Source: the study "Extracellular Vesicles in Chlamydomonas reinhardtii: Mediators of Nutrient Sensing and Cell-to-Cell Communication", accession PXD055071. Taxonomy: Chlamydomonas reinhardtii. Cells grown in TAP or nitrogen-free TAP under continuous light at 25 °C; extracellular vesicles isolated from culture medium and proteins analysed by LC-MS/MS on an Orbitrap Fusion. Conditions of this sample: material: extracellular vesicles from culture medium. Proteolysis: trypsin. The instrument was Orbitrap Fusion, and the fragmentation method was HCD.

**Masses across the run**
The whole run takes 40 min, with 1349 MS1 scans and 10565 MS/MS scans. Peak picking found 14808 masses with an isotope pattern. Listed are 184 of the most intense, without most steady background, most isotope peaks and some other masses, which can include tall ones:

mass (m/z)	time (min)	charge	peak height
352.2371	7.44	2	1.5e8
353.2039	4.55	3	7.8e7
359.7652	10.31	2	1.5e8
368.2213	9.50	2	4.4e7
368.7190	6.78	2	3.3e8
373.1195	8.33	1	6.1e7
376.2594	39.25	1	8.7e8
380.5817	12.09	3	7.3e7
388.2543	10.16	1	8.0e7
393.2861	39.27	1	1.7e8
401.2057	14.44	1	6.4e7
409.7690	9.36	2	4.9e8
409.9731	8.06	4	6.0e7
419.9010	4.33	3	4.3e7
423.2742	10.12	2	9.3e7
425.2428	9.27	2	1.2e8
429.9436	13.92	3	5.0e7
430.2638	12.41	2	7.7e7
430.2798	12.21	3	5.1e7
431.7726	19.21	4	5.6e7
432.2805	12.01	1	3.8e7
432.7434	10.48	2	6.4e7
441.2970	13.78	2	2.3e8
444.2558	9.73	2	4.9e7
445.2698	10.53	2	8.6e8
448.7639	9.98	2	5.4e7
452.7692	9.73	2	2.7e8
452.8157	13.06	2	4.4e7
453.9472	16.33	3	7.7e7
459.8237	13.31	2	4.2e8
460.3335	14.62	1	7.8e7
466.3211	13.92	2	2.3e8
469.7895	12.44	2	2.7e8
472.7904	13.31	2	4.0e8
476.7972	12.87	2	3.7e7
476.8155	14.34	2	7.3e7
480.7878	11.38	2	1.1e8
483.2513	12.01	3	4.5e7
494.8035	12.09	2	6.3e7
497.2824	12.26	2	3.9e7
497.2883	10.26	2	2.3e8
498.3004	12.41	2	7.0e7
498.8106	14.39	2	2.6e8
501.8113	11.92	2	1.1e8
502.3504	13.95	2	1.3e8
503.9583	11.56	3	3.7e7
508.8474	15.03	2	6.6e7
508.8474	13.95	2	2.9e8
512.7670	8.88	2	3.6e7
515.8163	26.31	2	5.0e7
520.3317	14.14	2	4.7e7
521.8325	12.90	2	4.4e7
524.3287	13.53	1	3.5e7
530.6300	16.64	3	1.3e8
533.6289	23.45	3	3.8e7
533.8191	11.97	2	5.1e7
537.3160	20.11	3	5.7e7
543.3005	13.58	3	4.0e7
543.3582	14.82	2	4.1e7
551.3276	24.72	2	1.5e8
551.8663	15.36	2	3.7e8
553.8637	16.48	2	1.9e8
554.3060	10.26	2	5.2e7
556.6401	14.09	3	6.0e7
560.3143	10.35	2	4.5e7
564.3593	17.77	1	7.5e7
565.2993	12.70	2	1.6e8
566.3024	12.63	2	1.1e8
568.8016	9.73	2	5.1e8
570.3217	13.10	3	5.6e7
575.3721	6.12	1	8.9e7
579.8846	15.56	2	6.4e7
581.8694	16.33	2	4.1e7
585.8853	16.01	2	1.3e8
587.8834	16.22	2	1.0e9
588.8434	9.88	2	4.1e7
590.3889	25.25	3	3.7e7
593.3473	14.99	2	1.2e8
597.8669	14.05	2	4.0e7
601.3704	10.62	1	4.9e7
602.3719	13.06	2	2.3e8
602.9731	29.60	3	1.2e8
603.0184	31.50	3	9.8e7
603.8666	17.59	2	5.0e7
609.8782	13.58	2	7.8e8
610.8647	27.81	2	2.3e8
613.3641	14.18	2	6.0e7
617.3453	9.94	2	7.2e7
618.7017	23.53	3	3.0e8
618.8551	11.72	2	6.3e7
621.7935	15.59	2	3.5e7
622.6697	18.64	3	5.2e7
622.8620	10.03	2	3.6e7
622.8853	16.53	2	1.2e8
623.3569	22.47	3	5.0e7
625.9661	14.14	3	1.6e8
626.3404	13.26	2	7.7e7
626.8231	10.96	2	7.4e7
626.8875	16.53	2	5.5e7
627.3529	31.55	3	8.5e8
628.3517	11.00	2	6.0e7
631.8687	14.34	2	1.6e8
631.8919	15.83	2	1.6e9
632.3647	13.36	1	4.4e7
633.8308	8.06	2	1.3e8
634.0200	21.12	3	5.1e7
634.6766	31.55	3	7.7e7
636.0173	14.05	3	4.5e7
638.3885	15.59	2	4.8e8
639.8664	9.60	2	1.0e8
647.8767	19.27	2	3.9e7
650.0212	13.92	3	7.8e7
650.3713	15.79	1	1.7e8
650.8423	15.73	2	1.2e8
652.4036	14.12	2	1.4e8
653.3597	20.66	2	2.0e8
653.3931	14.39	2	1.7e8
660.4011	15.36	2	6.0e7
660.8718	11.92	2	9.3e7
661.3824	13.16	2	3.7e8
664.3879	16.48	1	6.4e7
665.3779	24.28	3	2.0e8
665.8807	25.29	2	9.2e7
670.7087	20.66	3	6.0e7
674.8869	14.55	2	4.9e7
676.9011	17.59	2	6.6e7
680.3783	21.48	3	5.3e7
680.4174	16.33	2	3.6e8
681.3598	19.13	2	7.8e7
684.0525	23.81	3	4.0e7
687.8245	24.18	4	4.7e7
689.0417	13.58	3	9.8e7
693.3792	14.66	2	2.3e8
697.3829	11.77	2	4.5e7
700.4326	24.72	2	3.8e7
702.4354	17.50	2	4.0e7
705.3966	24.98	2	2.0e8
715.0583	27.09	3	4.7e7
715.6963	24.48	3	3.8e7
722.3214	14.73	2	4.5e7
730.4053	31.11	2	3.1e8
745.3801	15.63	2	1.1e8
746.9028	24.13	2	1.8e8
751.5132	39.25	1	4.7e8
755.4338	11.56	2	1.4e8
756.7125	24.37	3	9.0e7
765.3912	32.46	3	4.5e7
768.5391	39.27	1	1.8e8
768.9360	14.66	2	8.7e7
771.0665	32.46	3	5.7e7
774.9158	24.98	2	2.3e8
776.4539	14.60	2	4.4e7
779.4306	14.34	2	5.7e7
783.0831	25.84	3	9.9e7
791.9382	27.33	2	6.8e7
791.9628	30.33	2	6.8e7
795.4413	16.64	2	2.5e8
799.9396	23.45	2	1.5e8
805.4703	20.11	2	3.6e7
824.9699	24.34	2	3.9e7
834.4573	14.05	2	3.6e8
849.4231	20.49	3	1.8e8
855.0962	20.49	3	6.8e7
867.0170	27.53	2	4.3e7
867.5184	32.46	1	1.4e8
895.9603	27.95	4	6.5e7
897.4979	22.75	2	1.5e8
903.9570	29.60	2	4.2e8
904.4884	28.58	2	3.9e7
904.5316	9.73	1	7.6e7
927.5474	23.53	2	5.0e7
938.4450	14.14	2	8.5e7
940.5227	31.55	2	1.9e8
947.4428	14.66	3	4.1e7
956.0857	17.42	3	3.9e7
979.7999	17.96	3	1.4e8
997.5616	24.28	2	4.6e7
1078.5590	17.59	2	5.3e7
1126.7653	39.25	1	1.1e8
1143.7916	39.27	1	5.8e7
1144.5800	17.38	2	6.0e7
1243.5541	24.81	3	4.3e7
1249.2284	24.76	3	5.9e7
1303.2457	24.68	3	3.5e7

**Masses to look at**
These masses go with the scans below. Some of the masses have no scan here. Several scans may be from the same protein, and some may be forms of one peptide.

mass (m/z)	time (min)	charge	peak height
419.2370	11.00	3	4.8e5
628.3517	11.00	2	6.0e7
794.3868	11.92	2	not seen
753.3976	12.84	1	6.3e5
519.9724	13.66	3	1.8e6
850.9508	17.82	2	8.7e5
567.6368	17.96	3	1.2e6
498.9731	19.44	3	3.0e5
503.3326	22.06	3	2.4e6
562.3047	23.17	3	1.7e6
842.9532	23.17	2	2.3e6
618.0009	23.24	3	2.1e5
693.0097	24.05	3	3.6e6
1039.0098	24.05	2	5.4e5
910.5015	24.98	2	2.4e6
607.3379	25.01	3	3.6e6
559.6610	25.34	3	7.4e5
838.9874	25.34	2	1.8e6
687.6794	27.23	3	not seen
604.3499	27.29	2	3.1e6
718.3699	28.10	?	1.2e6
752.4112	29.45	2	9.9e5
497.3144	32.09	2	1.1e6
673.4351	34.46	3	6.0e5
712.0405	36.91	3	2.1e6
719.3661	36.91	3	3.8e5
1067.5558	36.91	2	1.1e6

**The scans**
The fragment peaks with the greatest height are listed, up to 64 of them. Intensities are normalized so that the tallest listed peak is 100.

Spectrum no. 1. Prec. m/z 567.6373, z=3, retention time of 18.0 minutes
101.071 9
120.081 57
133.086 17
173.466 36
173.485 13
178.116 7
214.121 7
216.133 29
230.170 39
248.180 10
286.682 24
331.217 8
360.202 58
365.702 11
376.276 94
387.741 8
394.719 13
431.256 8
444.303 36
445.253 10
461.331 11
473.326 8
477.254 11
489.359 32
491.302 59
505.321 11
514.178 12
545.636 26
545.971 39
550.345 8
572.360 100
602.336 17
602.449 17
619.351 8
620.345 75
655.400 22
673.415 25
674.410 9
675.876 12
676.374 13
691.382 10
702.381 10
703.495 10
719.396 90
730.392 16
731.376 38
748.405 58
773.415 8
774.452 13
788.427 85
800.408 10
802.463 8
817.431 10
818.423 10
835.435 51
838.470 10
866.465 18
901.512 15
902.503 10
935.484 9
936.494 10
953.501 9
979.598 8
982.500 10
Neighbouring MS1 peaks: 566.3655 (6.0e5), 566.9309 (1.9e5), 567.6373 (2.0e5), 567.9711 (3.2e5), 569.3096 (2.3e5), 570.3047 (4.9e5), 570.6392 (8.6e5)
Matches:
1. [+229.1629]-TIQM[+15.9949]FSQEDK[+229.1629]: near certain
Peaks accounted for: 101.071 = imm. Q, 120.081 = imm. F, 230.170 = intact tag, 331.217 = b1, 365.702 = y4-H2O^2, 376.276 = y1, 444.303 = b2, 491.302 = y2, 572.360 = b3, 602.336 = y3-H2O, 620.345 = y3, 655.400 = b4-CH4SO, 719.396 = b4, 730.392 = y4-H2O, 731.376 = y4-NH3, 748.405 = y4, 802.463 = b5-CH4SO, 817.431 = y5-H2O, 835.435 = y5, 838.470 = a5, 866.465 = b5, 935.484 = b6-H2O, 936.494 = b6-H2O M+1, 953.501 = b6, 982.500 = y6

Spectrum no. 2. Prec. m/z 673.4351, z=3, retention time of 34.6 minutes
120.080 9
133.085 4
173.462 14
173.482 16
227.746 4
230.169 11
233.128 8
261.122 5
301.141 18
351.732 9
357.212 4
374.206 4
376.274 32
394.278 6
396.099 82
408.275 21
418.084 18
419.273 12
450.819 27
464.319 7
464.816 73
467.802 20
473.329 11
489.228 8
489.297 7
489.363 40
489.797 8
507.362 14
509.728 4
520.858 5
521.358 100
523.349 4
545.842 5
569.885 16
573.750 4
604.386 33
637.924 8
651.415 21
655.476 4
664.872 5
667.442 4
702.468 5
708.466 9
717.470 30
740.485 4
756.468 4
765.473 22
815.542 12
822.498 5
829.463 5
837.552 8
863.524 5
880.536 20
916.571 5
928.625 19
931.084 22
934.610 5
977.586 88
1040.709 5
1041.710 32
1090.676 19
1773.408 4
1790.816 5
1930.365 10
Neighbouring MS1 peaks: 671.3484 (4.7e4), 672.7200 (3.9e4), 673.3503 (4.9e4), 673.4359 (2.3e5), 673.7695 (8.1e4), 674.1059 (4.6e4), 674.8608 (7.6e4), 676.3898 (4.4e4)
Matches:
1. [+229.1629]-DK[+229.1629]LILPYLDLK[+229.1629]: near certain
Peaks accounted for: 230.169 = intact tag, 233.128 = internal-PY-CO, 261.122 = internal-PY, 351.732 = b2^2, 374.206 = internal-LPY, 376.274 = y1, 408.275 = b3^2, 464.816 = b4^2, 489.297 = y6^2, 489.363 = y2, 489.797 = y6^2 M+1, 521.358 = b5^2, 545.842 = y7^2, 569.885 = b6^2, 604.386 = y3, 651.415 = b7^2, 717.470 = y4, 756.468 = b9-H2O^2, 765.473 = b9^2, 815.542 = b3, 837.552 = y10^2, 880.536 = y5, 928.625 = b4, 977.586 = y6, 1041.710 = b5, 1090.676 = y7

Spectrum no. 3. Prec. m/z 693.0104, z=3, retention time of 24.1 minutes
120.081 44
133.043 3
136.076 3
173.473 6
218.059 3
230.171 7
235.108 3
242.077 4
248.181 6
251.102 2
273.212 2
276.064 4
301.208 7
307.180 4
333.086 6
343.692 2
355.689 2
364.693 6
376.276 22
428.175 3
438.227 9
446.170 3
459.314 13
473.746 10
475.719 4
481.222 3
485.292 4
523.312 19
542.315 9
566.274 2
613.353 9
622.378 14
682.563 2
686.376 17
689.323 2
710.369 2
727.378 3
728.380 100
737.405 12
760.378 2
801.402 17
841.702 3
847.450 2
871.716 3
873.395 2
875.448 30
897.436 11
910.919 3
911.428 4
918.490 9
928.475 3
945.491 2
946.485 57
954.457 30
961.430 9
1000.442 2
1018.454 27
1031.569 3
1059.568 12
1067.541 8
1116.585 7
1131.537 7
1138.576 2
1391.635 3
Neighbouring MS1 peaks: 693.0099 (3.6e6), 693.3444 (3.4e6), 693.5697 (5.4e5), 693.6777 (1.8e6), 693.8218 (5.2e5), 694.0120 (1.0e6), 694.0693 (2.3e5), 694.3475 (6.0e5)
Matches:
1. [+229.1629]-APSGADFALGC[+57.0215]DYM[+15.9949]K[+229.1629]: near certain
Peaks accounted for: 120.081 = imm. F, 133.043 = imm. C(cam), 136.076 = imm. Y, 218.059 = internal-GC[+57.0215], 230.171 = intact tag, 273.212 = a1, 276.064 = internal-C[+57.0215]D, 301.208 = b1, 333.086 = internal-GC[+57.0215]D, 343.692 = y3^2, 376.276 = y1, 428.175 = internal-PSGAD, 446.170 = internal-LGC[+57.0215]D, 459.314 = y2-CH4SO, 481.222 = y5^2, 485.292 = b3, 523.312 = y2, 542.315 = b4, 566.274 = y7^2, 613.353 = b5, 622.378 = y3-CH4SO, 686.376 = y3, 710.369 = b6-H2O, 728.380 = b6, 737.405 = y4-CH4SO, 801.402 = y4, 847.450 = a7, 875.448 = b7, 897.436 = y5-CH4SO, 918.490 = a8, 928.475 = b8-H2O, 946.485 = b8, 954.457 = y6-CH4SO, 961.430 = y5, 1000.442 = y6-H2O, 1018.454 = y6, 1031.569 = a9, 1059.568 = b9, 1067.541 = y7-CH4SO, 1116.585 = b10, 1131.537 = y7, 1138.576 = y8-CH4SO

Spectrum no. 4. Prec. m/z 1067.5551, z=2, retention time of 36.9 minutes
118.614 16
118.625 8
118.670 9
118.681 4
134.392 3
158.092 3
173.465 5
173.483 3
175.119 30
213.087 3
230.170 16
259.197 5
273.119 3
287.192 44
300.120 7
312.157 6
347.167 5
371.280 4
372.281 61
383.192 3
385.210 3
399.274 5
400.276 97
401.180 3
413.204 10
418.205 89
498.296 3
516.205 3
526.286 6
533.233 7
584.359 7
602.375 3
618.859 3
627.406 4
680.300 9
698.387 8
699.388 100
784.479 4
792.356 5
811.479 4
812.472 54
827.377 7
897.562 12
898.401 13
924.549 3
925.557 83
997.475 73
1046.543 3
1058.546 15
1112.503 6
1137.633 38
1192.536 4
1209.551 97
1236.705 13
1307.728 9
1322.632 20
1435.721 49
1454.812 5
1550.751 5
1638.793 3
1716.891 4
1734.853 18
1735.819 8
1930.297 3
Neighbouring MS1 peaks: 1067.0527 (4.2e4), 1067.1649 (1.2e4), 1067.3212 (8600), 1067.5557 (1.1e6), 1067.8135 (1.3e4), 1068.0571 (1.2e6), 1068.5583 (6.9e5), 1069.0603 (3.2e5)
Matches:
1. [+229.1629]-GLPSDLLPDVAFFDAGDR: near certain
Peaks accounted for: 158.092 = y1-NH3, 175.119 = y1, 213.087 = internal-PD, 230.170 = intact tag, 259.197 = a1, 273.119 = y2-NH3, 287.192 = b1, 300.120 = internal-PSD, 312.157 = internal-PDV, 347.167 = y3, 372.281 = a2, 383.192 = internal-PDVA, 400.276 = b2, 401.180 = y4-NH3, 413.204 = internal-LPSD, 418.205 = y4, 516.205 = y5-NH3, 526.286 = internal-PSDLL, 533.233 = y5, 584.359 = b4, 680.300 = y6, 699.388 = b5, 784.479 = a6, 812.472 = b6, 897.562 = a7, 898.401 = y8, 925.557 = b7, 997.475 = y9, 1058.546 = precursor-H2O^2, 1112.503 = y10, 1137.633 = b9, 1192.536 = y11-NH3, 1209.551 = y11, 1236.705 = b10, 1322.632 = y12, 1435.721 = y13, 1454.812 = b12, 1550.751 = y14, 1716.891 = b14

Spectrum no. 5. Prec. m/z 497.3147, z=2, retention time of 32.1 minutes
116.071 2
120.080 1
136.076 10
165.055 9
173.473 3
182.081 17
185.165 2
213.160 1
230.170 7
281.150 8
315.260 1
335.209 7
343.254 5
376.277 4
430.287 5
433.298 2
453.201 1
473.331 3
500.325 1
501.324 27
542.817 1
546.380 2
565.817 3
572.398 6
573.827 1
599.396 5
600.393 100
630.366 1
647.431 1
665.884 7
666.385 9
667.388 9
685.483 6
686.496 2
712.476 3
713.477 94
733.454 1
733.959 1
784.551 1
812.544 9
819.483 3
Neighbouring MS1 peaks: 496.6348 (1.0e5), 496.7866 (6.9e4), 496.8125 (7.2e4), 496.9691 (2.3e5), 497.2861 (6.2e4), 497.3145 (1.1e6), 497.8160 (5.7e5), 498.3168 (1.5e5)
Matches:
1. [+229.1629]-LSAVLVY: near certain
Peaks accounted for: 136.076 = imm. Y, 182.081 = y1, 185.165 = internal-VL-CO, 213.160 = internal-VL, 230.170 = intact tag, 281.150 = y2, 315.260 = a1, 343.254 = b1, 430.287 = b2, 473.331 = a3, 501.324 = b3, 572.398 = a4, 600.393 = b4, 685.483 = a5, 713.477 = b5, 784.551 = a6, 812.544 = b6

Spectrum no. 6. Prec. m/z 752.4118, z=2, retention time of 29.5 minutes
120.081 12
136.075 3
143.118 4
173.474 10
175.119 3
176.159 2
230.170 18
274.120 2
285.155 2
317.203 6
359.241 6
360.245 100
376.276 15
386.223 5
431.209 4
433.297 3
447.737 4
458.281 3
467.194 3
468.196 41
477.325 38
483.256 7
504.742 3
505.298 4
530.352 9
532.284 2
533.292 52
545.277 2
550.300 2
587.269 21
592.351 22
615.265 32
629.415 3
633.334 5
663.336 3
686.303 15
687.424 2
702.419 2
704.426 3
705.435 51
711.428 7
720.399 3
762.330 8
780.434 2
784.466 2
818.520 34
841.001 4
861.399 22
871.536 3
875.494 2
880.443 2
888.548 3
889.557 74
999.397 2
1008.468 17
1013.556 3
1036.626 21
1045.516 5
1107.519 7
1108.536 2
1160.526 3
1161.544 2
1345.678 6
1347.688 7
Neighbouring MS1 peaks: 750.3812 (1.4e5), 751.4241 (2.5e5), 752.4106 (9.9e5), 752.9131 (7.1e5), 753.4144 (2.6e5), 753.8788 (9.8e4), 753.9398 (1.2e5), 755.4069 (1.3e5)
Matches:
1. [+229.1629]-SC[+47.9847]FAILDTK[+229.1629]: very likely
Peaks accounted for: 120.081 = imm. F, 230.170 = intact tag, 317.203 = b1, 376.276 = y1, 468.196 = b2, 477.325 = y2, 587.269 = a3, 592.351 = y3, 615.265 = b3, 686.303 = b4, 687.424 = y4-H2O, 705.435 = y4, 818.520 = y5, 889.557 = y6, 1036.626 = y7

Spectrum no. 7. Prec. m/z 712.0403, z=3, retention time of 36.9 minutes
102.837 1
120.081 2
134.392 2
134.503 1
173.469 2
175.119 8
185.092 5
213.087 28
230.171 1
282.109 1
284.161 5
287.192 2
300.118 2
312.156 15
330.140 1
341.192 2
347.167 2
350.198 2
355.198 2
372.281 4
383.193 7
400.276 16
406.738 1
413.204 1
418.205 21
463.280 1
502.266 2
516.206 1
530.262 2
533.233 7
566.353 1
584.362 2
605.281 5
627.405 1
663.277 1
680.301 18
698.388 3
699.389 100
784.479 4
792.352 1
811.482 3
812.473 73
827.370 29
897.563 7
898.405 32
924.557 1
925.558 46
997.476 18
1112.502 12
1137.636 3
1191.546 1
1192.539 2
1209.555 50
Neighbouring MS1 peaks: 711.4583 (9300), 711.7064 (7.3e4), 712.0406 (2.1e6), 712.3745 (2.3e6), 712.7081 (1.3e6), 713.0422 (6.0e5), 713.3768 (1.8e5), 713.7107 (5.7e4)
Same neutral mass as scan 4, in a different charge state and at about the same time. Recurring here: scan 4's y3, y4, y5, y6, y8, y9, y10 and y11.
Matches:
1. [+229.1629]-GLPSDLLPDVAFFDAGDR: near certain
Peaks accounted for: 120.081 = imm. F, 175.119 = y1, 185.092 = internal-PS, 213.087 = internal-PD, 230.171 = intact tag, 282.109 = internal-PSD-H2O, 287.192 = b1, 300.118 = internal-PSD, 312.156 = internal-PDV, 330.140 = y3-NH3, 347.167 = y3, 372.281 = a2, 383.193 = internal-PDVA, 400.276 = b2, 413.204 = internal-LPSD, 418.205 = y4, 516.206 = y5-NH3, 530.262 = internal-PDVAF, 533.233 = y5, 566.353 = b4-H2O, 584.362 = b4, 605.281 = y11^2, 663.277 = y6-NH3, 680.301 = y6, 699.389 = b5, 784.479 = a6, 812.473 = b6, 827.370 = y7, 897.563 = a7, 898.405 = y8, 925.558 = b7, 997.476 = y9, 1112.502 = y10, 1137.636 = b9, 1191.546 = y11-H2O, 1192.539 = y11-NH3, 1209.555 = y11

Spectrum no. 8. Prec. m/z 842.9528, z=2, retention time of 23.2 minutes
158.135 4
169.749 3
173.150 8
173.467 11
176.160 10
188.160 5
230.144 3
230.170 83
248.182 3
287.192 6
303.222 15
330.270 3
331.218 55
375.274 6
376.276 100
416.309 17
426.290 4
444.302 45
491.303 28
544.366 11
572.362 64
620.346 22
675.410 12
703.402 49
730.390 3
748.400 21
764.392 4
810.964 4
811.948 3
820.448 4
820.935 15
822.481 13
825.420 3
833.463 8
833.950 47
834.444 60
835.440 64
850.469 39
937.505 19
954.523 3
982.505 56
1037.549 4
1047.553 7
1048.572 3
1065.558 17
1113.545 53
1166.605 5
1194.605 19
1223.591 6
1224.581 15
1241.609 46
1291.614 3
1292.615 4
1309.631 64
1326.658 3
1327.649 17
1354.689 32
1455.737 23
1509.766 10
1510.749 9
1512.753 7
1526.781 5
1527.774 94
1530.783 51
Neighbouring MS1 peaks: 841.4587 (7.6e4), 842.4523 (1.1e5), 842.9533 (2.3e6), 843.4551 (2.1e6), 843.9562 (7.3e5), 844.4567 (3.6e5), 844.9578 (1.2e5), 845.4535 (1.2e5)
Against scan 1, this peptide measures about 16.00 Da lighter. Shared peaks include scan 1's b2, b3, y1, y2, y3, y4, y5 and y6. Moved by the same mass: that scan's b4 to 703.402, b5 to 850.469, b6 to 937.505.
Matches:
1. [+229.1629]-TIQMFSQEDK[+229.1629]: near certain
Peaks accounted for: 230.170 = intact tag, 303.222 = a1, 331.218 = b1, 376.276 = y1, 416.309 = a2, 426.290 = b2-H2O, 444.302 = b2, 491.303 = y2, 544.366 = a3, 572.362 = b3, 620.346 = y3, 675.410 = a4, 703.402 = b4, 730.390 = y4-H2O, 748.400 = y4, 822.481 = a5, 833.950 = precursor-H2O^2, 834.444 = precursor-NH3^2, 835.440 = y5, 850.469 = b5, 937.505 = b6, 982.505 = y6, 1047.553 = b7-H2O, 1065.558 = b7, 1113.545 = y7, 1166.605 = a8, 1194.605 = b8, 1223.591 = y8-H2O, 1224.581 = y8-NH3, 1241.609 = y8, 1291.614 = b9-H2O, 1292.615 = b9-NH3, 1309.631 = b9, 1354.689 = y9

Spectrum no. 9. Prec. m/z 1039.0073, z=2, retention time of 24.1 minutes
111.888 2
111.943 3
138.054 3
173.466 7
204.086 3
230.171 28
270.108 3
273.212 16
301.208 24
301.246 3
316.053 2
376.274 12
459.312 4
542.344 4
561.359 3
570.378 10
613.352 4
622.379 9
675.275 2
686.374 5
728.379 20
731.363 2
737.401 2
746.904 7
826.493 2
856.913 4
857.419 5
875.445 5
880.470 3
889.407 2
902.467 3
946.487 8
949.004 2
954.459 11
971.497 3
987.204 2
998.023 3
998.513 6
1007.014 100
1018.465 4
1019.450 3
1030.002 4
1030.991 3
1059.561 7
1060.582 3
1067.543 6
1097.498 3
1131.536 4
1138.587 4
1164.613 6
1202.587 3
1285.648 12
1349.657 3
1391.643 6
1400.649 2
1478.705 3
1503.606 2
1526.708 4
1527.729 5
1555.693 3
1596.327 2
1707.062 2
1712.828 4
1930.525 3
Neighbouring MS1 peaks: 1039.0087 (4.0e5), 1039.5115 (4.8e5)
The same neutral mass as scan 3, at another charge and at about the same time. Recurring here: scan 3's b6, b7, b8, b9, y1, y3, y6 and y7.
Matches:
1. [+229.1629]-APSGADFALGC[+57.0215]DYM[+15.9949]K[+229.1629]: near certain
Peaks accounted for: 230.171 = intact tag, 273.212 = a1, 301.208 = b1, 376.274 = y1, 459.312 = y2-CH4SO, 613.352 = b5, 622.379 = y3-CH4SO, 686.374 = y3, 728.379 = b6, 737.401 = y4-CH4SO, 875.445 = b7, 946.487 = b8, 954.459 = y6-CH4SO, 1007.014 = precursor-CH4SO^2, 1018.465 = y6, 1030.002 = precursor-H2O^2, 1059.561 = b9, 1067.543 = y7-CH4SO, 1131.536 = y7, 1202.587 = y8, 1285.648 = y9-CH4SO, 1349.657 = y9, 1391.643 = b12

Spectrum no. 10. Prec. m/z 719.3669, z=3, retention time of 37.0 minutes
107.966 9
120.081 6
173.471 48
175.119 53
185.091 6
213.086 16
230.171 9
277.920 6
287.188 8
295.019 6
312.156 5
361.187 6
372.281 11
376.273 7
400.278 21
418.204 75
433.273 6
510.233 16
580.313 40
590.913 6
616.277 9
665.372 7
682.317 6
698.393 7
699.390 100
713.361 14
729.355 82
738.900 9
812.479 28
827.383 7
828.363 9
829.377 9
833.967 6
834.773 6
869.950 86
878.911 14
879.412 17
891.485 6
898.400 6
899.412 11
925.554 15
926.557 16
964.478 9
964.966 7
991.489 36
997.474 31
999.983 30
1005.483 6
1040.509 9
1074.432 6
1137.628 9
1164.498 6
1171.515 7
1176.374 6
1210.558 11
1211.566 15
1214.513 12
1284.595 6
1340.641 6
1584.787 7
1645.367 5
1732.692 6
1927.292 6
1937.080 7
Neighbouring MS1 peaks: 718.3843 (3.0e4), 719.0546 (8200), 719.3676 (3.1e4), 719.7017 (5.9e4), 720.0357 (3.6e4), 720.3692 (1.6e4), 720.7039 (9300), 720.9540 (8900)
Compared with scan 7, the neutral mass is about 21.98 Da heavier. The peaks in common include scan 7's b2, b5, b6, b7, y1, y4, y8 and y9. Moved by the same mass, divided by the ion's charge: scan 7's y11^2 to 616.277.
Matches:
1. [+229.1629]-GLPSDLLPDVAFFDAGDR and a sodium ion in place of a proton (+21.982 Da), position not fixed by the fragments: very likely
Peaks accounted for: 120.081 = imm. F, 175.119 = y1, 185.091 = internal-PS, 230.171 = intact tag, 287.188 = b1, 372.281 = a2, 400.278 = b2, 418.204 = y4, 616.277 = y11^2, 699.390 = b5, 713.361 = precursor-H2O^3, 729.355 = y13^2, 812.479 = b6, 878.911 = y16^2, 879.412 = y16^2 M+1, 898.400 = y8, 925.554 = b7, 926.557 = b7 M+1, 997.474 = y9, 1214.513 = y11-NH3

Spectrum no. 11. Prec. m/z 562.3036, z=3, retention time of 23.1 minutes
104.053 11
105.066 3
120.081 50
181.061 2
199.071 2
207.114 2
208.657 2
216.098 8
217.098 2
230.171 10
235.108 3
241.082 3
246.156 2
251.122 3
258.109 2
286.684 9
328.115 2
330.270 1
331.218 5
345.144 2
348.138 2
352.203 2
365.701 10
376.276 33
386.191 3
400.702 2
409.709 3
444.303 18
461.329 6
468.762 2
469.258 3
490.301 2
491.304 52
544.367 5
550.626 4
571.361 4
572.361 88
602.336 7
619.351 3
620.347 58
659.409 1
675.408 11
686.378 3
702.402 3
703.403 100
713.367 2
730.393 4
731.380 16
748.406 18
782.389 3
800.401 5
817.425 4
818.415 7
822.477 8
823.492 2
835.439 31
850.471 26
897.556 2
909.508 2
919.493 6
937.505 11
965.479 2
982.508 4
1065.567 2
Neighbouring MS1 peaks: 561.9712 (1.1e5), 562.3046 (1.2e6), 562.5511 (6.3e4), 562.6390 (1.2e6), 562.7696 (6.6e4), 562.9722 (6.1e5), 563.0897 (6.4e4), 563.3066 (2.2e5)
The same neutral mass as scan 8, at another charge and at about the same time. The peaks in common include scan 8's b6, b7, y1, y2, y3, y4, y5 and y6.
Matches:
1. [+229.1629]-TIQMFSQEDK[+229.1629]: near certain
Peaks accounted for: 104.053 = imm. M, 120.081 = imm. F, 207.114 = internal-FS-CO, 216.098 = internal-SQ, 217.098 = internal-FS-H2O, 230.171 = intact tag, 235.108 = internal-FS, 246.156 = y2^2, 258.109 = internal-QE, 331.218 = b1, 345.144 = internal-SQE, 365.701 = y4-H2O^2, 376.276 = y1, 409.709 = y5-NH3^2, 444.303 = b2, 491.304 = y2, 544.367 = a3, 572.361 = b3, 602.336 = y3-H2O, 620.347 = y3, 675.408 = a4, 686.378 = b4-NH3, 703.403 = b4, 730.393 = y4-H2O, 731.380 = y4-NH3, 748.406 = y4, 817.425 = y5-H2O, 818.415 = y5-NH3, 822.477 = a5, 835.439 = y5, 850.471 = b5, 909.508 = a6, 919.493 = b6-H2O, 937.505 = b6, 965.479 = y6-NH3, 982.508 = y6, 1065.567 = b7

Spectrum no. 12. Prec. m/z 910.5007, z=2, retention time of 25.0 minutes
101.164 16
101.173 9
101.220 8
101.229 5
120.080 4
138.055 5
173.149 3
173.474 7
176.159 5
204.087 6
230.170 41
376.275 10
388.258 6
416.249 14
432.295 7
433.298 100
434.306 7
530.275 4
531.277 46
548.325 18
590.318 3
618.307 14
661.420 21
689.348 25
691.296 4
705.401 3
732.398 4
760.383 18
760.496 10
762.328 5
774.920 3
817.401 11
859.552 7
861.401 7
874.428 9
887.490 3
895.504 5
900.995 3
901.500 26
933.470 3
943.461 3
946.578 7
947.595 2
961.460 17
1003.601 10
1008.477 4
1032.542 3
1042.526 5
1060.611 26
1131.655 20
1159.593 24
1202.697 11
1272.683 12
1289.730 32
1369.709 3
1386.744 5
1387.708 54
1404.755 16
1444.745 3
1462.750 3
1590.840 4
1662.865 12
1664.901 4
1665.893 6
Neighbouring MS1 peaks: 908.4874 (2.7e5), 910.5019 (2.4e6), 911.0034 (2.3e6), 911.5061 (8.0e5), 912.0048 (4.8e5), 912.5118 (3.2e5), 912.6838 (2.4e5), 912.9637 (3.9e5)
Matches:
1. [+229.1629]-WDSAAGGSVVLDGK[+229.1629]: near certain
Peaks accounted for: 230.170 = intact tag, 376.275 = y1, 388.258 = a1, 416.249 = b1, 433.298 = y2, 531.277 = b2, 548.325 = y3, 590.318 = a3, 618.307 = b3, 689.348 = b4, 760.383 = b5, 817.401 = b6, 859.552 = y6, 874.428 = b7, 901.500 = precursor-H2O^2, 933.470 = a8, 946.578 = y7, 961.460 = b8, 1003.601 = y8, 1042.526 = b9-H2O, 1060.611 = y9, 1131.655 = y10, 1159.593 = b10, 1202.697 = y11, 1272.683 = b11, 1289.730 = y12, 1369.709 = b12-H2O, 1386.744 = y13-H2O, 1387.708 = b12, 1404.755 = y13

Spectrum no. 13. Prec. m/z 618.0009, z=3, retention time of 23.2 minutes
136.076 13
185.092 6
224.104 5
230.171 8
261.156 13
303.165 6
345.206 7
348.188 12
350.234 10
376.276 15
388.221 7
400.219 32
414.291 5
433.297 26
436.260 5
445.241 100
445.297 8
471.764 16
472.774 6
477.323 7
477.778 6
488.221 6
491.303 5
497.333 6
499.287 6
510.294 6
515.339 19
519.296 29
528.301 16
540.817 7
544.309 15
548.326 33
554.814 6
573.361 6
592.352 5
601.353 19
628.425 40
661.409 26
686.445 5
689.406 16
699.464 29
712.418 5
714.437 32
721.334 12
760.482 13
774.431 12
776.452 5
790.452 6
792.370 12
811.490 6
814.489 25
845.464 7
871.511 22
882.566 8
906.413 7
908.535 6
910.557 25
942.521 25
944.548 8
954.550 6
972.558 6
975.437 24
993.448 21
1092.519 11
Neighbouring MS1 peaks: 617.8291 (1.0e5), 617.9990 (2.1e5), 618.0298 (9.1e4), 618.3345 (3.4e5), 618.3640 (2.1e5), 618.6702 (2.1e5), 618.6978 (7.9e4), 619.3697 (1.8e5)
Against scan 12, the neutral mass is about 31.99 Da heavier. The peaks in common include scan 12's y1, y2 and y3. Shifted by that mass: that scan's b4 to 721.334, b5 to 792.370, b7 to 906.413, b8 to 993.448.
Matches:
1. [+229.1629]-W[+31.9898]DSAAGGSVVLDGK[+229.1629]: very likely
Peaks accounted for: 230.171 = intact tag, 376.276 = y1, 433.297 = y2, 548.326 = y3, 661.409 = y4, 721.334 = b4, 760.482 = y5, 792.370 = b5, 906.413 = b7, 975.437 = b8-H2O, 993.448 = b8, 1092.519 = b9

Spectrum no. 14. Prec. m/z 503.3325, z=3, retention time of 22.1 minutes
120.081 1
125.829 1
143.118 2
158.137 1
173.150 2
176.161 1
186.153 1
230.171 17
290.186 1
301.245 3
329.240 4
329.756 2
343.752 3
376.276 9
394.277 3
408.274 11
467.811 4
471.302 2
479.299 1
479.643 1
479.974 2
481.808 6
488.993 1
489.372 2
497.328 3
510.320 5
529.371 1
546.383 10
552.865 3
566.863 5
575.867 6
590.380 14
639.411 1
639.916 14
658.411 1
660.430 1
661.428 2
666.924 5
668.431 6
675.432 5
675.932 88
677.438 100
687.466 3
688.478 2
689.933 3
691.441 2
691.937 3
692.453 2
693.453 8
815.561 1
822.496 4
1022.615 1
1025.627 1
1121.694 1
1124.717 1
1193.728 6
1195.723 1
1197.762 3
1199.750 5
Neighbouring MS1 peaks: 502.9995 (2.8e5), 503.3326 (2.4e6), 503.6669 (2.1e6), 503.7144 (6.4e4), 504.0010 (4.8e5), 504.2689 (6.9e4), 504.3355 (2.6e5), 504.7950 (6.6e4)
Matches:
1. [+229.1629]-VK[+229.1629]EFGLK[+229.1629]: near certain
Peaks accounted for: 120.081 = imm. F, 230.171 = intact tag, 301.245 = a1, 329.240 = b1, 343.752 = b2^2, 376.276 = y1, 408.274 = b3^2, 481.808 = b4^2, 497.328 = precursor-H2O^3, 510.320 = b5^2, 546.383 = y3, 566.863 = b6^2, 590.380 = y6^2, 693.453 = y4, 822.496 = y5

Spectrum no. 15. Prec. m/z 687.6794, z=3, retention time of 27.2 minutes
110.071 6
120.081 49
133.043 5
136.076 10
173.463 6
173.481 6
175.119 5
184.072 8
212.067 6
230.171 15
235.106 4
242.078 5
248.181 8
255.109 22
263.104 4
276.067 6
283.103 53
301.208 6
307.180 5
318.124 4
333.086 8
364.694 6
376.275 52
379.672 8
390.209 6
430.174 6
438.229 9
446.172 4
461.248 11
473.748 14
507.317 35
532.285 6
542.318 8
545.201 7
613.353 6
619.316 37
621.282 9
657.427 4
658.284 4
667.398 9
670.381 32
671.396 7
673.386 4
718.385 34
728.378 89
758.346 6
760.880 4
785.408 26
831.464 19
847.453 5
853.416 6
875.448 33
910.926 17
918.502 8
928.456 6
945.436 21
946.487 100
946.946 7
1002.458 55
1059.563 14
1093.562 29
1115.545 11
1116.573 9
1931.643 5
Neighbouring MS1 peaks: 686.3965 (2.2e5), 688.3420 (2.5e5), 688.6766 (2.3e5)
Against scan 9, the neutral mass is about 15.98 Da lighter. The peaks in common include that scan's b1, b5, b6, b7, b8, b9 and y1. Shifted by that mass: that scan's y3 to 670.381, y7 to 1115.545.
Matches:
1. [+229.1629]-APSGADFALGC[+57.0215]DYMK[+229.1629]: near certain
Peaks accounted for: 120.081 = imm. F, 133.043 = imm. C(cam), 136.076 = imm. Y, 230.171 = intact tag, 235.106 = internal-DF-CO, 263.104 = internal-DF, 276.067 = internal-C[+57.0215]D, 301.208 = b1, 333.086 = internal-GC[+57.0215]D, 376.275 = y1, 446.172 = internal-LGC[+57.0215]D, 507.317 = y2, 542.318 = b4, 613.353 = b5, 670.381 = y3, 728.378 = b6, 785.408 = y4, 847.453 = a7, 875.448 = b7, 945.436 = y5, 946.487 = b8, 1002.458 = y6, 1059.563 = b9, 1115.545 = y7

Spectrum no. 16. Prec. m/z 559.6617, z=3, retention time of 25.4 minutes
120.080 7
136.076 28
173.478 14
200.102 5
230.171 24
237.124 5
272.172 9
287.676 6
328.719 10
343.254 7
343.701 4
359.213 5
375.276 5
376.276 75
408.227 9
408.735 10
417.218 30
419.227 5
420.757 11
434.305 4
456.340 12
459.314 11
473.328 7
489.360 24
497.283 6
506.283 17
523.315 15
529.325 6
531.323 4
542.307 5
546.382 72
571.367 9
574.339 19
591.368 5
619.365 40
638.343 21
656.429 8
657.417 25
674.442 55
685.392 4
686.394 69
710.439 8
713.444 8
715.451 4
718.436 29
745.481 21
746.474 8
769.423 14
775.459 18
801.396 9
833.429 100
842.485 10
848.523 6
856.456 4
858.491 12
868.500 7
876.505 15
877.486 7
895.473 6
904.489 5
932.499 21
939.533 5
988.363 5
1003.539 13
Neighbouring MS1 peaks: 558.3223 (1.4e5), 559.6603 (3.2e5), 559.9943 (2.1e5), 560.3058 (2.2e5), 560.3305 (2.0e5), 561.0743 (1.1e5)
Matches:
1. [+229.1629]-LIDDM[+15.9949]VAQGLK[+229.1629]: near certain
Peaks accounted for: 200.102 = internal-AQ, 230.171 = intact tag, 343.254 = b1, 376.276 = y1, 456.340 = b2, 489.360 = y2, 546.382 = y3, 571.367 = b3, 656.429 = y4-H2O, 657.417 = y4-NH3, 674.442 = y4, 686.394 = b4, 745.481 = y5, 833.429 = b5, 868.500 = b6-CH4SO, 932.499 = b6, 939.533 = b7-CH4SO, 1003.539 = b7

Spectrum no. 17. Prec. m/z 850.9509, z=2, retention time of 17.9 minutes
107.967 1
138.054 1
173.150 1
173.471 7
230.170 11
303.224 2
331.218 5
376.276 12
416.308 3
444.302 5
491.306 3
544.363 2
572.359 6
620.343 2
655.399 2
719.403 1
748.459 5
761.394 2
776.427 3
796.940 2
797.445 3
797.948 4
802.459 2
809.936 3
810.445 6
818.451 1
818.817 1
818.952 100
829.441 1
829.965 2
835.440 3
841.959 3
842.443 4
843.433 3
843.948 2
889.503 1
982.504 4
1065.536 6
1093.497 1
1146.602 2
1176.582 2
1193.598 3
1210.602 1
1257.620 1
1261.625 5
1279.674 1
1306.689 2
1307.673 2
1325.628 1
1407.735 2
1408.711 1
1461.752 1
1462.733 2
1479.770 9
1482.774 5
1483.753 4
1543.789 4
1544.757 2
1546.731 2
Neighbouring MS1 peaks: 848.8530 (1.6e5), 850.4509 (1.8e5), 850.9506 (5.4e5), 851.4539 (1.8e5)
The same neutral mass as scan 1, at another charge and at about the same time. Recurring here: scan 1's b2, b3, b4, y1, y2, y3, y5 and y6.
Matches:
1. [+229.1629]-TIQM[+15.9949]FSQEDK[+229.1629]: near certain
Peaks accounted for: 230.170 = intact tag, 303.224 = a1, 331.218 = b1, 376.276 = y1, 416.308 = a2, 444.302 = b2, 491.306 = y2, 544.363 = a3, 572.359 = b3, 620.343 = y3, 655.399 = b4-CH4SO, 719.403 = b4, 818.952 = precursor-CH4SO^2, 835.440 = y5, 841.959 = precursor-H2O^2, 842.443 = precursor-NH3^2, 889.503 = b6-CH4SO, 982.504 = y6, 1146.602 = b8-CH4SO, 1193.598 = y8-CH4SO, 1210.602 = b8, 1257.620 = y8, 1261.625 = b9-CH4SO, 1306.689 = y9-CH4SO, 1325.628 = b9

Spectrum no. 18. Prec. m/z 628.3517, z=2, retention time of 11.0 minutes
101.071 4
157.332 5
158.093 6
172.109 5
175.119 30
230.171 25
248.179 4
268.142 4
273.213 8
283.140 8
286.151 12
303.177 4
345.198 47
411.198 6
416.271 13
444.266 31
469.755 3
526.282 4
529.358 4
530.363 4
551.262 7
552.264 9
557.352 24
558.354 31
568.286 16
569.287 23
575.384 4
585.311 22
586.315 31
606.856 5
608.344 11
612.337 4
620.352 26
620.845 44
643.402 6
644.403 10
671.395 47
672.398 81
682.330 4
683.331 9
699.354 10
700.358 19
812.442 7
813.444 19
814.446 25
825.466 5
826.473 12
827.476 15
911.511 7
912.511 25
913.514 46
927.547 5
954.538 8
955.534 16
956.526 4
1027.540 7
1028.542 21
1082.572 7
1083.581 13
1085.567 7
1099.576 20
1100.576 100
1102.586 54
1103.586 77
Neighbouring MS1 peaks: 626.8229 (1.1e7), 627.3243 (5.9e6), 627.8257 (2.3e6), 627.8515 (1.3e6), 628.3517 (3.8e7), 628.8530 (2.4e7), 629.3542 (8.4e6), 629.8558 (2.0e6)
Matches:
1. [+229.1629]-DVLNPGQQR: near certain
Peaks accounted for: 101.071 = imm. Q, 158.093 = y1-NH3, 175.119 = y1, 230.171 = intact tag, 283.140 = internal-PGQ, 286.151 = y2-NH3, 303.177 = y2, 345.198 = b1, 411.198 = internal-PGQQ, 416.271 = a2, 444.266 = b2, 529.358 = a3, 557.352 = b3, 568.286 = y5-NH3, 585.311 = y5, 643.402 = a4, 671.395 = b4, 682.330 = y6-NH3, 699.354 = y6, 812.442 = y7, 825.466 = b6, 911.511 = y8

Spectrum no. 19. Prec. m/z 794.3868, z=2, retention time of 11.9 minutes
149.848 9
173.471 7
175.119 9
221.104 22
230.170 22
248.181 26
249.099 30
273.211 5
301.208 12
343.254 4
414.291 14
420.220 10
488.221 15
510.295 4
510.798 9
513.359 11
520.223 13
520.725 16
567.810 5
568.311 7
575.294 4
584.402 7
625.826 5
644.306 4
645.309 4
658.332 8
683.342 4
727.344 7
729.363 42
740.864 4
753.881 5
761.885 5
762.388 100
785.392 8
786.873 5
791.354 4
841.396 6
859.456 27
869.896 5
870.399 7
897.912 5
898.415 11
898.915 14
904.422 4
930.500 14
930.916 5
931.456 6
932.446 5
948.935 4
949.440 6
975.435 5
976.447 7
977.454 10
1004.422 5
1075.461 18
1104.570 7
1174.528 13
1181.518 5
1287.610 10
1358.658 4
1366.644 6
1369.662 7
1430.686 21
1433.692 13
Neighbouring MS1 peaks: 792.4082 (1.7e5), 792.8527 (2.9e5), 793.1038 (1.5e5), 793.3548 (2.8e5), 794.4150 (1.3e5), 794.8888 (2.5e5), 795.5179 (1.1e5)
Matches:
1. [+229.1629]-LNYSM[+15.9949]AGADTSGR: toss-up
Peaks accounted for: 175.119 = y1, 230.170 = intact tag, 343.254 = b1, 420.220 = y4, 762.388 = precursor-CH4SO^2, 785.392 = precursor-H2O^2, 1181.518 = y12-CH4SO

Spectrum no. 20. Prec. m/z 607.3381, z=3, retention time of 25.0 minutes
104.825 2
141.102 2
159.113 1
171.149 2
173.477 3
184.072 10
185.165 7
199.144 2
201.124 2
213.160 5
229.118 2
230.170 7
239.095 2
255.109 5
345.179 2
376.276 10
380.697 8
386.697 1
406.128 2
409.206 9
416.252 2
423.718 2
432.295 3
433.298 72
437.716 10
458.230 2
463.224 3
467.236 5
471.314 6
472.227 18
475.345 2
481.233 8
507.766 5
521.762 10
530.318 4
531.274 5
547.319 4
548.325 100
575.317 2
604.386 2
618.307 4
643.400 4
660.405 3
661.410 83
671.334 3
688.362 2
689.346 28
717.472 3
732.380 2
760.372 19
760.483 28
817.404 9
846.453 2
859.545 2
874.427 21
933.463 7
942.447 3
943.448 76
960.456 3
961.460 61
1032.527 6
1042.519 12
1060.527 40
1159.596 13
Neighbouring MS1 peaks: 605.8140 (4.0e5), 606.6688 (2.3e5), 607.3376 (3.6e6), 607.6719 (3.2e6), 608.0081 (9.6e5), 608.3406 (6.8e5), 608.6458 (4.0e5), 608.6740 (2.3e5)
Same neutral mass as scan 12, at another charge and at about the same time. Shared peaks include that scan's b6, b7, b8, b10, y1, y2, y3 and y6.
Matches:
1. [+229.1629]-WDSAAGGSVVLDGK[+229.1629]: near certain
Peaks accounted for: 171.149 = internal-VV-CO, 185.165 = internal-VL-CO, 199.144 = internal-VV, 201.124 = internal-LD-CO, 213.160 = internal-VL, 229.118 = internal-LD, 230.170 = intact tag, 376.276 = y1, 416.252 = b1, 433.298 = y2, 530.318 = y3-H2O, 531.274 = b2, 548.325 = y3, 618.307 = b3, 643.400 = y4-H2O, 661.410 = y4, 671.334 = b4-H2O, 689.346 = b4, 760.483 = y5, 817.404 = b6, 859.545 = y6, 874.427 = b7, 933.463 = a8, 943.448 = b8-H2O, 961.460 = b8, 1032.527 = a9, 1042.519 = b9-H2O, 1060.527 = b9, 1159.596 = b10

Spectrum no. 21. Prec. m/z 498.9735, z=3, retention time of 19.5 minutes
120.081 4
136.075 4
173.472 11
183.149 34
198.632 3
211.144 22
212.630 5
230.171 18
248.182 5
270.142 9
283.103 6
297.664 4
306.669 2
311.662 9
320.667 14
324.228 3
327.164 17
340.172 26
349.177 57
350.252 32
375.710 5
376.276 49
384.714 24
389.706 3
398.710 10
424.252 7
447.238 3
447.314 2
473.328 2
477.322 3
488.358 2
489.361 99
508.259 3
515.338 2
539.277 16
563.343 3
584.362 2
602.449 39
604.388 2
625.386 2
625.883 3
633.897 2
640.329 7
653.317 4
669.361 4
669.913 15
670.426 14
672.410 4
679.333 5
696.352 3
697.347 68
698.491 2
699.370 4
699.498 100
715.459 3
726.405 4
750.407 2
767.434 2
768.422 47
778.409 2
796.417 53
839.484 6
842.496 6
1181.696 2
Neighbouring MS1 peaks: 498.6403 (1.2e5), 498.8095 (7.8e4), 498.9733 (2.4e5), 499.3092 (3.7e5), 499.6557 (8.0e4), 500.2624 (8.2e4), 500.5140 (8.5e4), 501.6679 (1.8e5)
Matches:
1. [+229.1629]-GHDTGVPLLK[+229.1629]: near certain
Peaks accounted for: 183.149 = internal-PL-CO, 211.144 = internal-PL, 212.630 = b2^2, 230.171 = intact tag, 270.142 = b3^2, 311.662 = b4-H2O^2, 320.667 = b4^2, 324.228 = internal-PLL, 340.172 = b5-H2O^2, 349.177 = b5^2, 350.252 = y4^2, 376.276 = y1, 389.706 = b6-H2O^2, 398.710 = b6^2, 424.252 = b2, 447.238 = b7^2, 489.361 = y2, 539.277 = b3, 602.449 = y3, 640.329 = b4, 679.333 = b5-H2O, 697.347 = b5, 699.498 = y4, 768.422 = a6, 778.409 = b6-H2O, 796.417 = b6

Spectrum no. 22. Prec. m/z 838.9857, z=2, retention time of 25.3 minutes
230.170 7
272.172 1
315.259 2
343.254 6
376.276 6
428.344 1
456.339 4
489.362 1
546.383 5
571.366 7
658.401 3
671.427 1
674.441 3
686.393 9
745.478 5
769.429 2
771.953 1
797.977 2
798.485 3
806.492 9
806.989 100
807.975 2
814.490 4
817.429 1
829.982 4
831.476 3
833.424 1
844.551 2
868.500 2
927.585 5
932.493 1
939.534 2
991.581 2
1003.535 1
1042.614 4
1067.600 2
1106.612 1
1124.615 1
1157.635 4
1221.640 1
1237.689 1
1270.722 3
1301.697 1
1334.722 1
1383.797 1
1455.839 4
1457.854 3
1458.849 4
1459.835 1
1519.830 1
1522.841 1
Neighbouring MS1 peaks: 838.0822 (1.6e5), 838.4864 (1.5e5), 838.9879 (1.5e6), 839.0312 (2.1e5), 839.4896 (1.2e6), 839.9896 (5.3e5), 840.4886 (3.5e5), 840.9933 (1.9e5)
The same neutral mass as scan 16, at another charge and at about the same time. Recurring here: scan 16's b5, b6, b7, y1, y2, y3, y4 and y5.
Matches:
1. [+229.1629]-LIDDM[+15.9949]VAQGLK[+229.1629]: near certain
Peaks accounted for: 230.170 = intact tag, 315.259 = a1, 343.254 = b1, 376.276 = y1, 428.344 = a2, 456.339 = b2, 489.362 = y2, 546.383 = y3, 571.366 = b3, 658.401 = a4, 674.441 = y4, 686.393 = b4, 745.478 = y5, 769.429 = b5-CH4SO, 806.989 = precursor-CH4SO^2, 829.982 = precursor-H2O^2, 833.424 = b5, 844.551 = y6, 868.500 = b6-CH4SO, 927.585 = y7-CH4SO, 932.493 = b6, 939.534 = b7-CH4SO, 991.581 = y7, 1003.535 = b7, 1042.614 = y8-CH4SO, 1067.600 = b8-CH4SO, 1106.612 = y8, 1124.615 = b9-CH4SO, 1157.635 = y9-CH4SO, 1221.640 = y9, 1270.722 = y10-CH4SO, 1301.697 = b10, 1334.722 = y10

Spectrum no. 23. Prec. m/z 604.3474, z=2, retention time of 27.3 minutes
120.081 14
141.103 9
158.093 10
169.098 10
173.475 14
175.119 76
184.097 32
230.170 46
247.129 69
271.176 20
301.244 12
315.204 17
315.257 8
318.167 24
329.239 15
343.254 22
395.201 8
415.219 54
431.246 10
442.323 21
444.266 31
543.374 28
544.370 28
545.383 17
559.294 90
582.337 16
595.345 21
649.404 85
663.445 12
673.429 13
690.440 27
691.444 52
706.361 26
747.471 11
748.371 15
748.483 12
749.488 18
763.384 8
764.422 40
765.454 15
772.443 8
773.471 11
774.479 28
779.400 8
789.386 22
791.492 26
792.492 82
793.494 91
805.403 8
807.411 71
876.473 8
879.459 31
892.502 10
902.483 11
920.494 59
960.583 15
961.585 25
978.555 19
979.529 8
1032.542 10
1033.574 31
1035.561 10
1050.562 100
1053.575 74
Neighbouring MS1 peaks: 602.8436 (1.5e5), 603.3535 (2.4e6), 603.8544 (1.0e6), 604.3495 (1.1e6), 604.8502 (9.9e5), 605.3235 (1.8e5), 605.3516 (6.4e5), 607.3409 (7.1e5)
Matches:
1. [+229.1629]-VDDFTLLR: near certain
Peaks accounted for: 120.081 = imm. F, 158.093 = y1-NH3, 175.119 = y1, 230.170 = intact tag, 271.176 = y2-NH3, 301.244 = a1, 329.239 = b1, 444.266 = b2, 559.294 = b3, 595.345 = precursor-H2O^2, 649.404 = y5, 706.361 = b4, 807.411 = b5, 879.459 = y7, 892.502 = a6, 902.483 = b6-H2O, 920.494 = b6, 1033.574 = b7

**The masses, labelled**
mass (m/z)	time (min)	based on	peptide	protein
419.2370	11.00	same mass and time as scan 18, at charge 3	[+229.1629]-DVLNPGQQR	Uncharacterized protein (A0A2K3CXM6)
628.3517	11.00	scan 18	[+229.1629]-DVLNPGQQR	Uncharacterized protein (A0A2K3CXM6)
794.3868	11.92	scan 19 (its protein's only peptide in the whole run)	[+229.1629]-LNYSM[+15.9949]AGADTSGR (only a guess)	MHD2 domain-containing protein (A0A2K3D823), if the peptide is right (rests on one peptide)
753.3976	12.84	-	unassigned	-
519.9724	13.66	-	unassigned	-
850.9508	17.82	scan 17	[+229.1629]-TIQM[+15.9949]FSQEDK[+229.1629]	Uncharacterized protein (A8J460)
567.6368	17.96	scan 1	[+229.1629]-TIQM[+15.9949]FSQEDK[+229.1629]	Uncharacterized protein (A8J460)
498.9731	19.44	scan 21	[+229.1629]-GHDTGVPLLK[+229.1629]	Uncharacterized protein (A8J460)
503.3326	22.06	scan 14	[+229.1629]-VK[+229.1629]EFGLK[+229.1629]	Isocitrate dehydrogenase [NADP] (A0A2K3DTT8)
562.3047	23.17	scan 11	[+229.1629]-TIQMFSQEDK[+229.1629]	Uncharacterized protein (A8J460)
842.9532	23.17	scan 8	[+229.1629]-TIQMFSQEDK[+229.1629]	Uncharacterized protein (A8J460)
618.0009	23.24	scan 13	[+229.1629]-W[+31.9898]DSAAGGSVVLDGK[+229.1629]	Uncharacterized protein (A0A2K3CXM6)
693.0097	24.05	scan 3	[+229.1629]-APSGADFALGC[+57.0215]DYM[+15.9949]K[+229.1629]	Uncharacterized protein (A0A2K3CXM6)
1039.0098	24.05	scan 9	[+229.1629]-APSGADFALGC[+57.0215]DYM[+15.9949]K[+229.1629]	Uncharacterized protein (A0A2K3CXM6)
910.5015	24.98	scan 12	[+229.1629]-WDSAAGGSVVLDGK[+229.1629]	Uncharacterized protein (A0A2K3CXM6)
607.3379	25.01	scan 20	[+229.1629]-WDSAAGGSVVLDGK[+229.1629]	Uncharacterized protein (A0A2K3CXM6)
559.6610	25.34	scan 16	[+229.1629]-LIDDM[+15.9949]VAQGLK[+229.1629]	Isocitrate dehydrogenase [NADP] (A0A2K3DTT8)
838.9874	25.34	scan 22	[+229.1629]-LIDDM[+15.9949]VAQGLK[+229.1629]	Isocitrate dehydrogenase [NADP] (A0A2K3DTT8)
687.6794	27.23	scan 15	[+229.1629]-APSGADFALGC[+57.0215]DYMK[+229.1629]	Uncharacterized protein (A0A2K3CXM6)
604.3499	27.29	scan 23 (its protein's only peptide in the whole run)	[+229.1629]-VDDFTLLR	TROVE domain-containing protein (A0A2K3CQP7) (rests on one peptide)
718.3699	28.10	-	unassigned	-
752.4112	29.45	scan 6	[+229.1629]-SC[+47.9847]FAILDTK[+229.1629]	Uncharacterized protein (A0A2K3CXM6)
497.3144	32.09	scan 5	[+229.1629]-LSAVLVY	Uncharacterized protein (A0A2K3CXM6)
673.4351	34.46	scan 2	[+229.1629]-DK[+229.1629]LILPYLDLK[+229.1629]	Isocitrate dehydrogenase [NADP] (A0A2K3DTT8)
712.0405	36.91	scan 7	[+229.1629]-GLPSDLLPDVAFFDAGDR	Uncharacterized protein (A0A2K3CXM6)
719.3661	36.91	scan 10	[+229.1629]-GLPSDLLPDVAFFDAGDR, carrying a sodium ion in place of a proton (+21.982 Da) at an undetermined site	Uncharacterized protein (A0A2K3CXM6)
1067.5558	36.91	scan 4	[+229.1629]-GLPSDLLPDVAFFDAGDR	Uncharacterized protein (A0A2K3CXM6)

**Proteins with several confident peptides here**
- Scans 1, 8, 11, 17 and 21: 2 peptides of Uncharacterized protein (CHLRE_08g368850v5, A8J460). These scans cover residues 153-162 and 177-186 of its 252 residues.
- Scans 2, 14, 16 and 22: 3 peptides of Isocitrate dehydrogenase [NADP] (CHLRE_04g214500v5, A0A2K3DTT8). These scans cover residues 59-69, 114-120 and 280-290 of its 443 residues.
- Scans 3, 4, 5, 6, 7, 9, 10, 12, 13, 15, 18 and 20: 6 peptides of Uncharacterized protein (CHLRE_14g616700v5, A0A2K3CXM6). These scans cover residues 344-361, 396-418, 563-577, 694-702 and 931-937 of its 964 residues.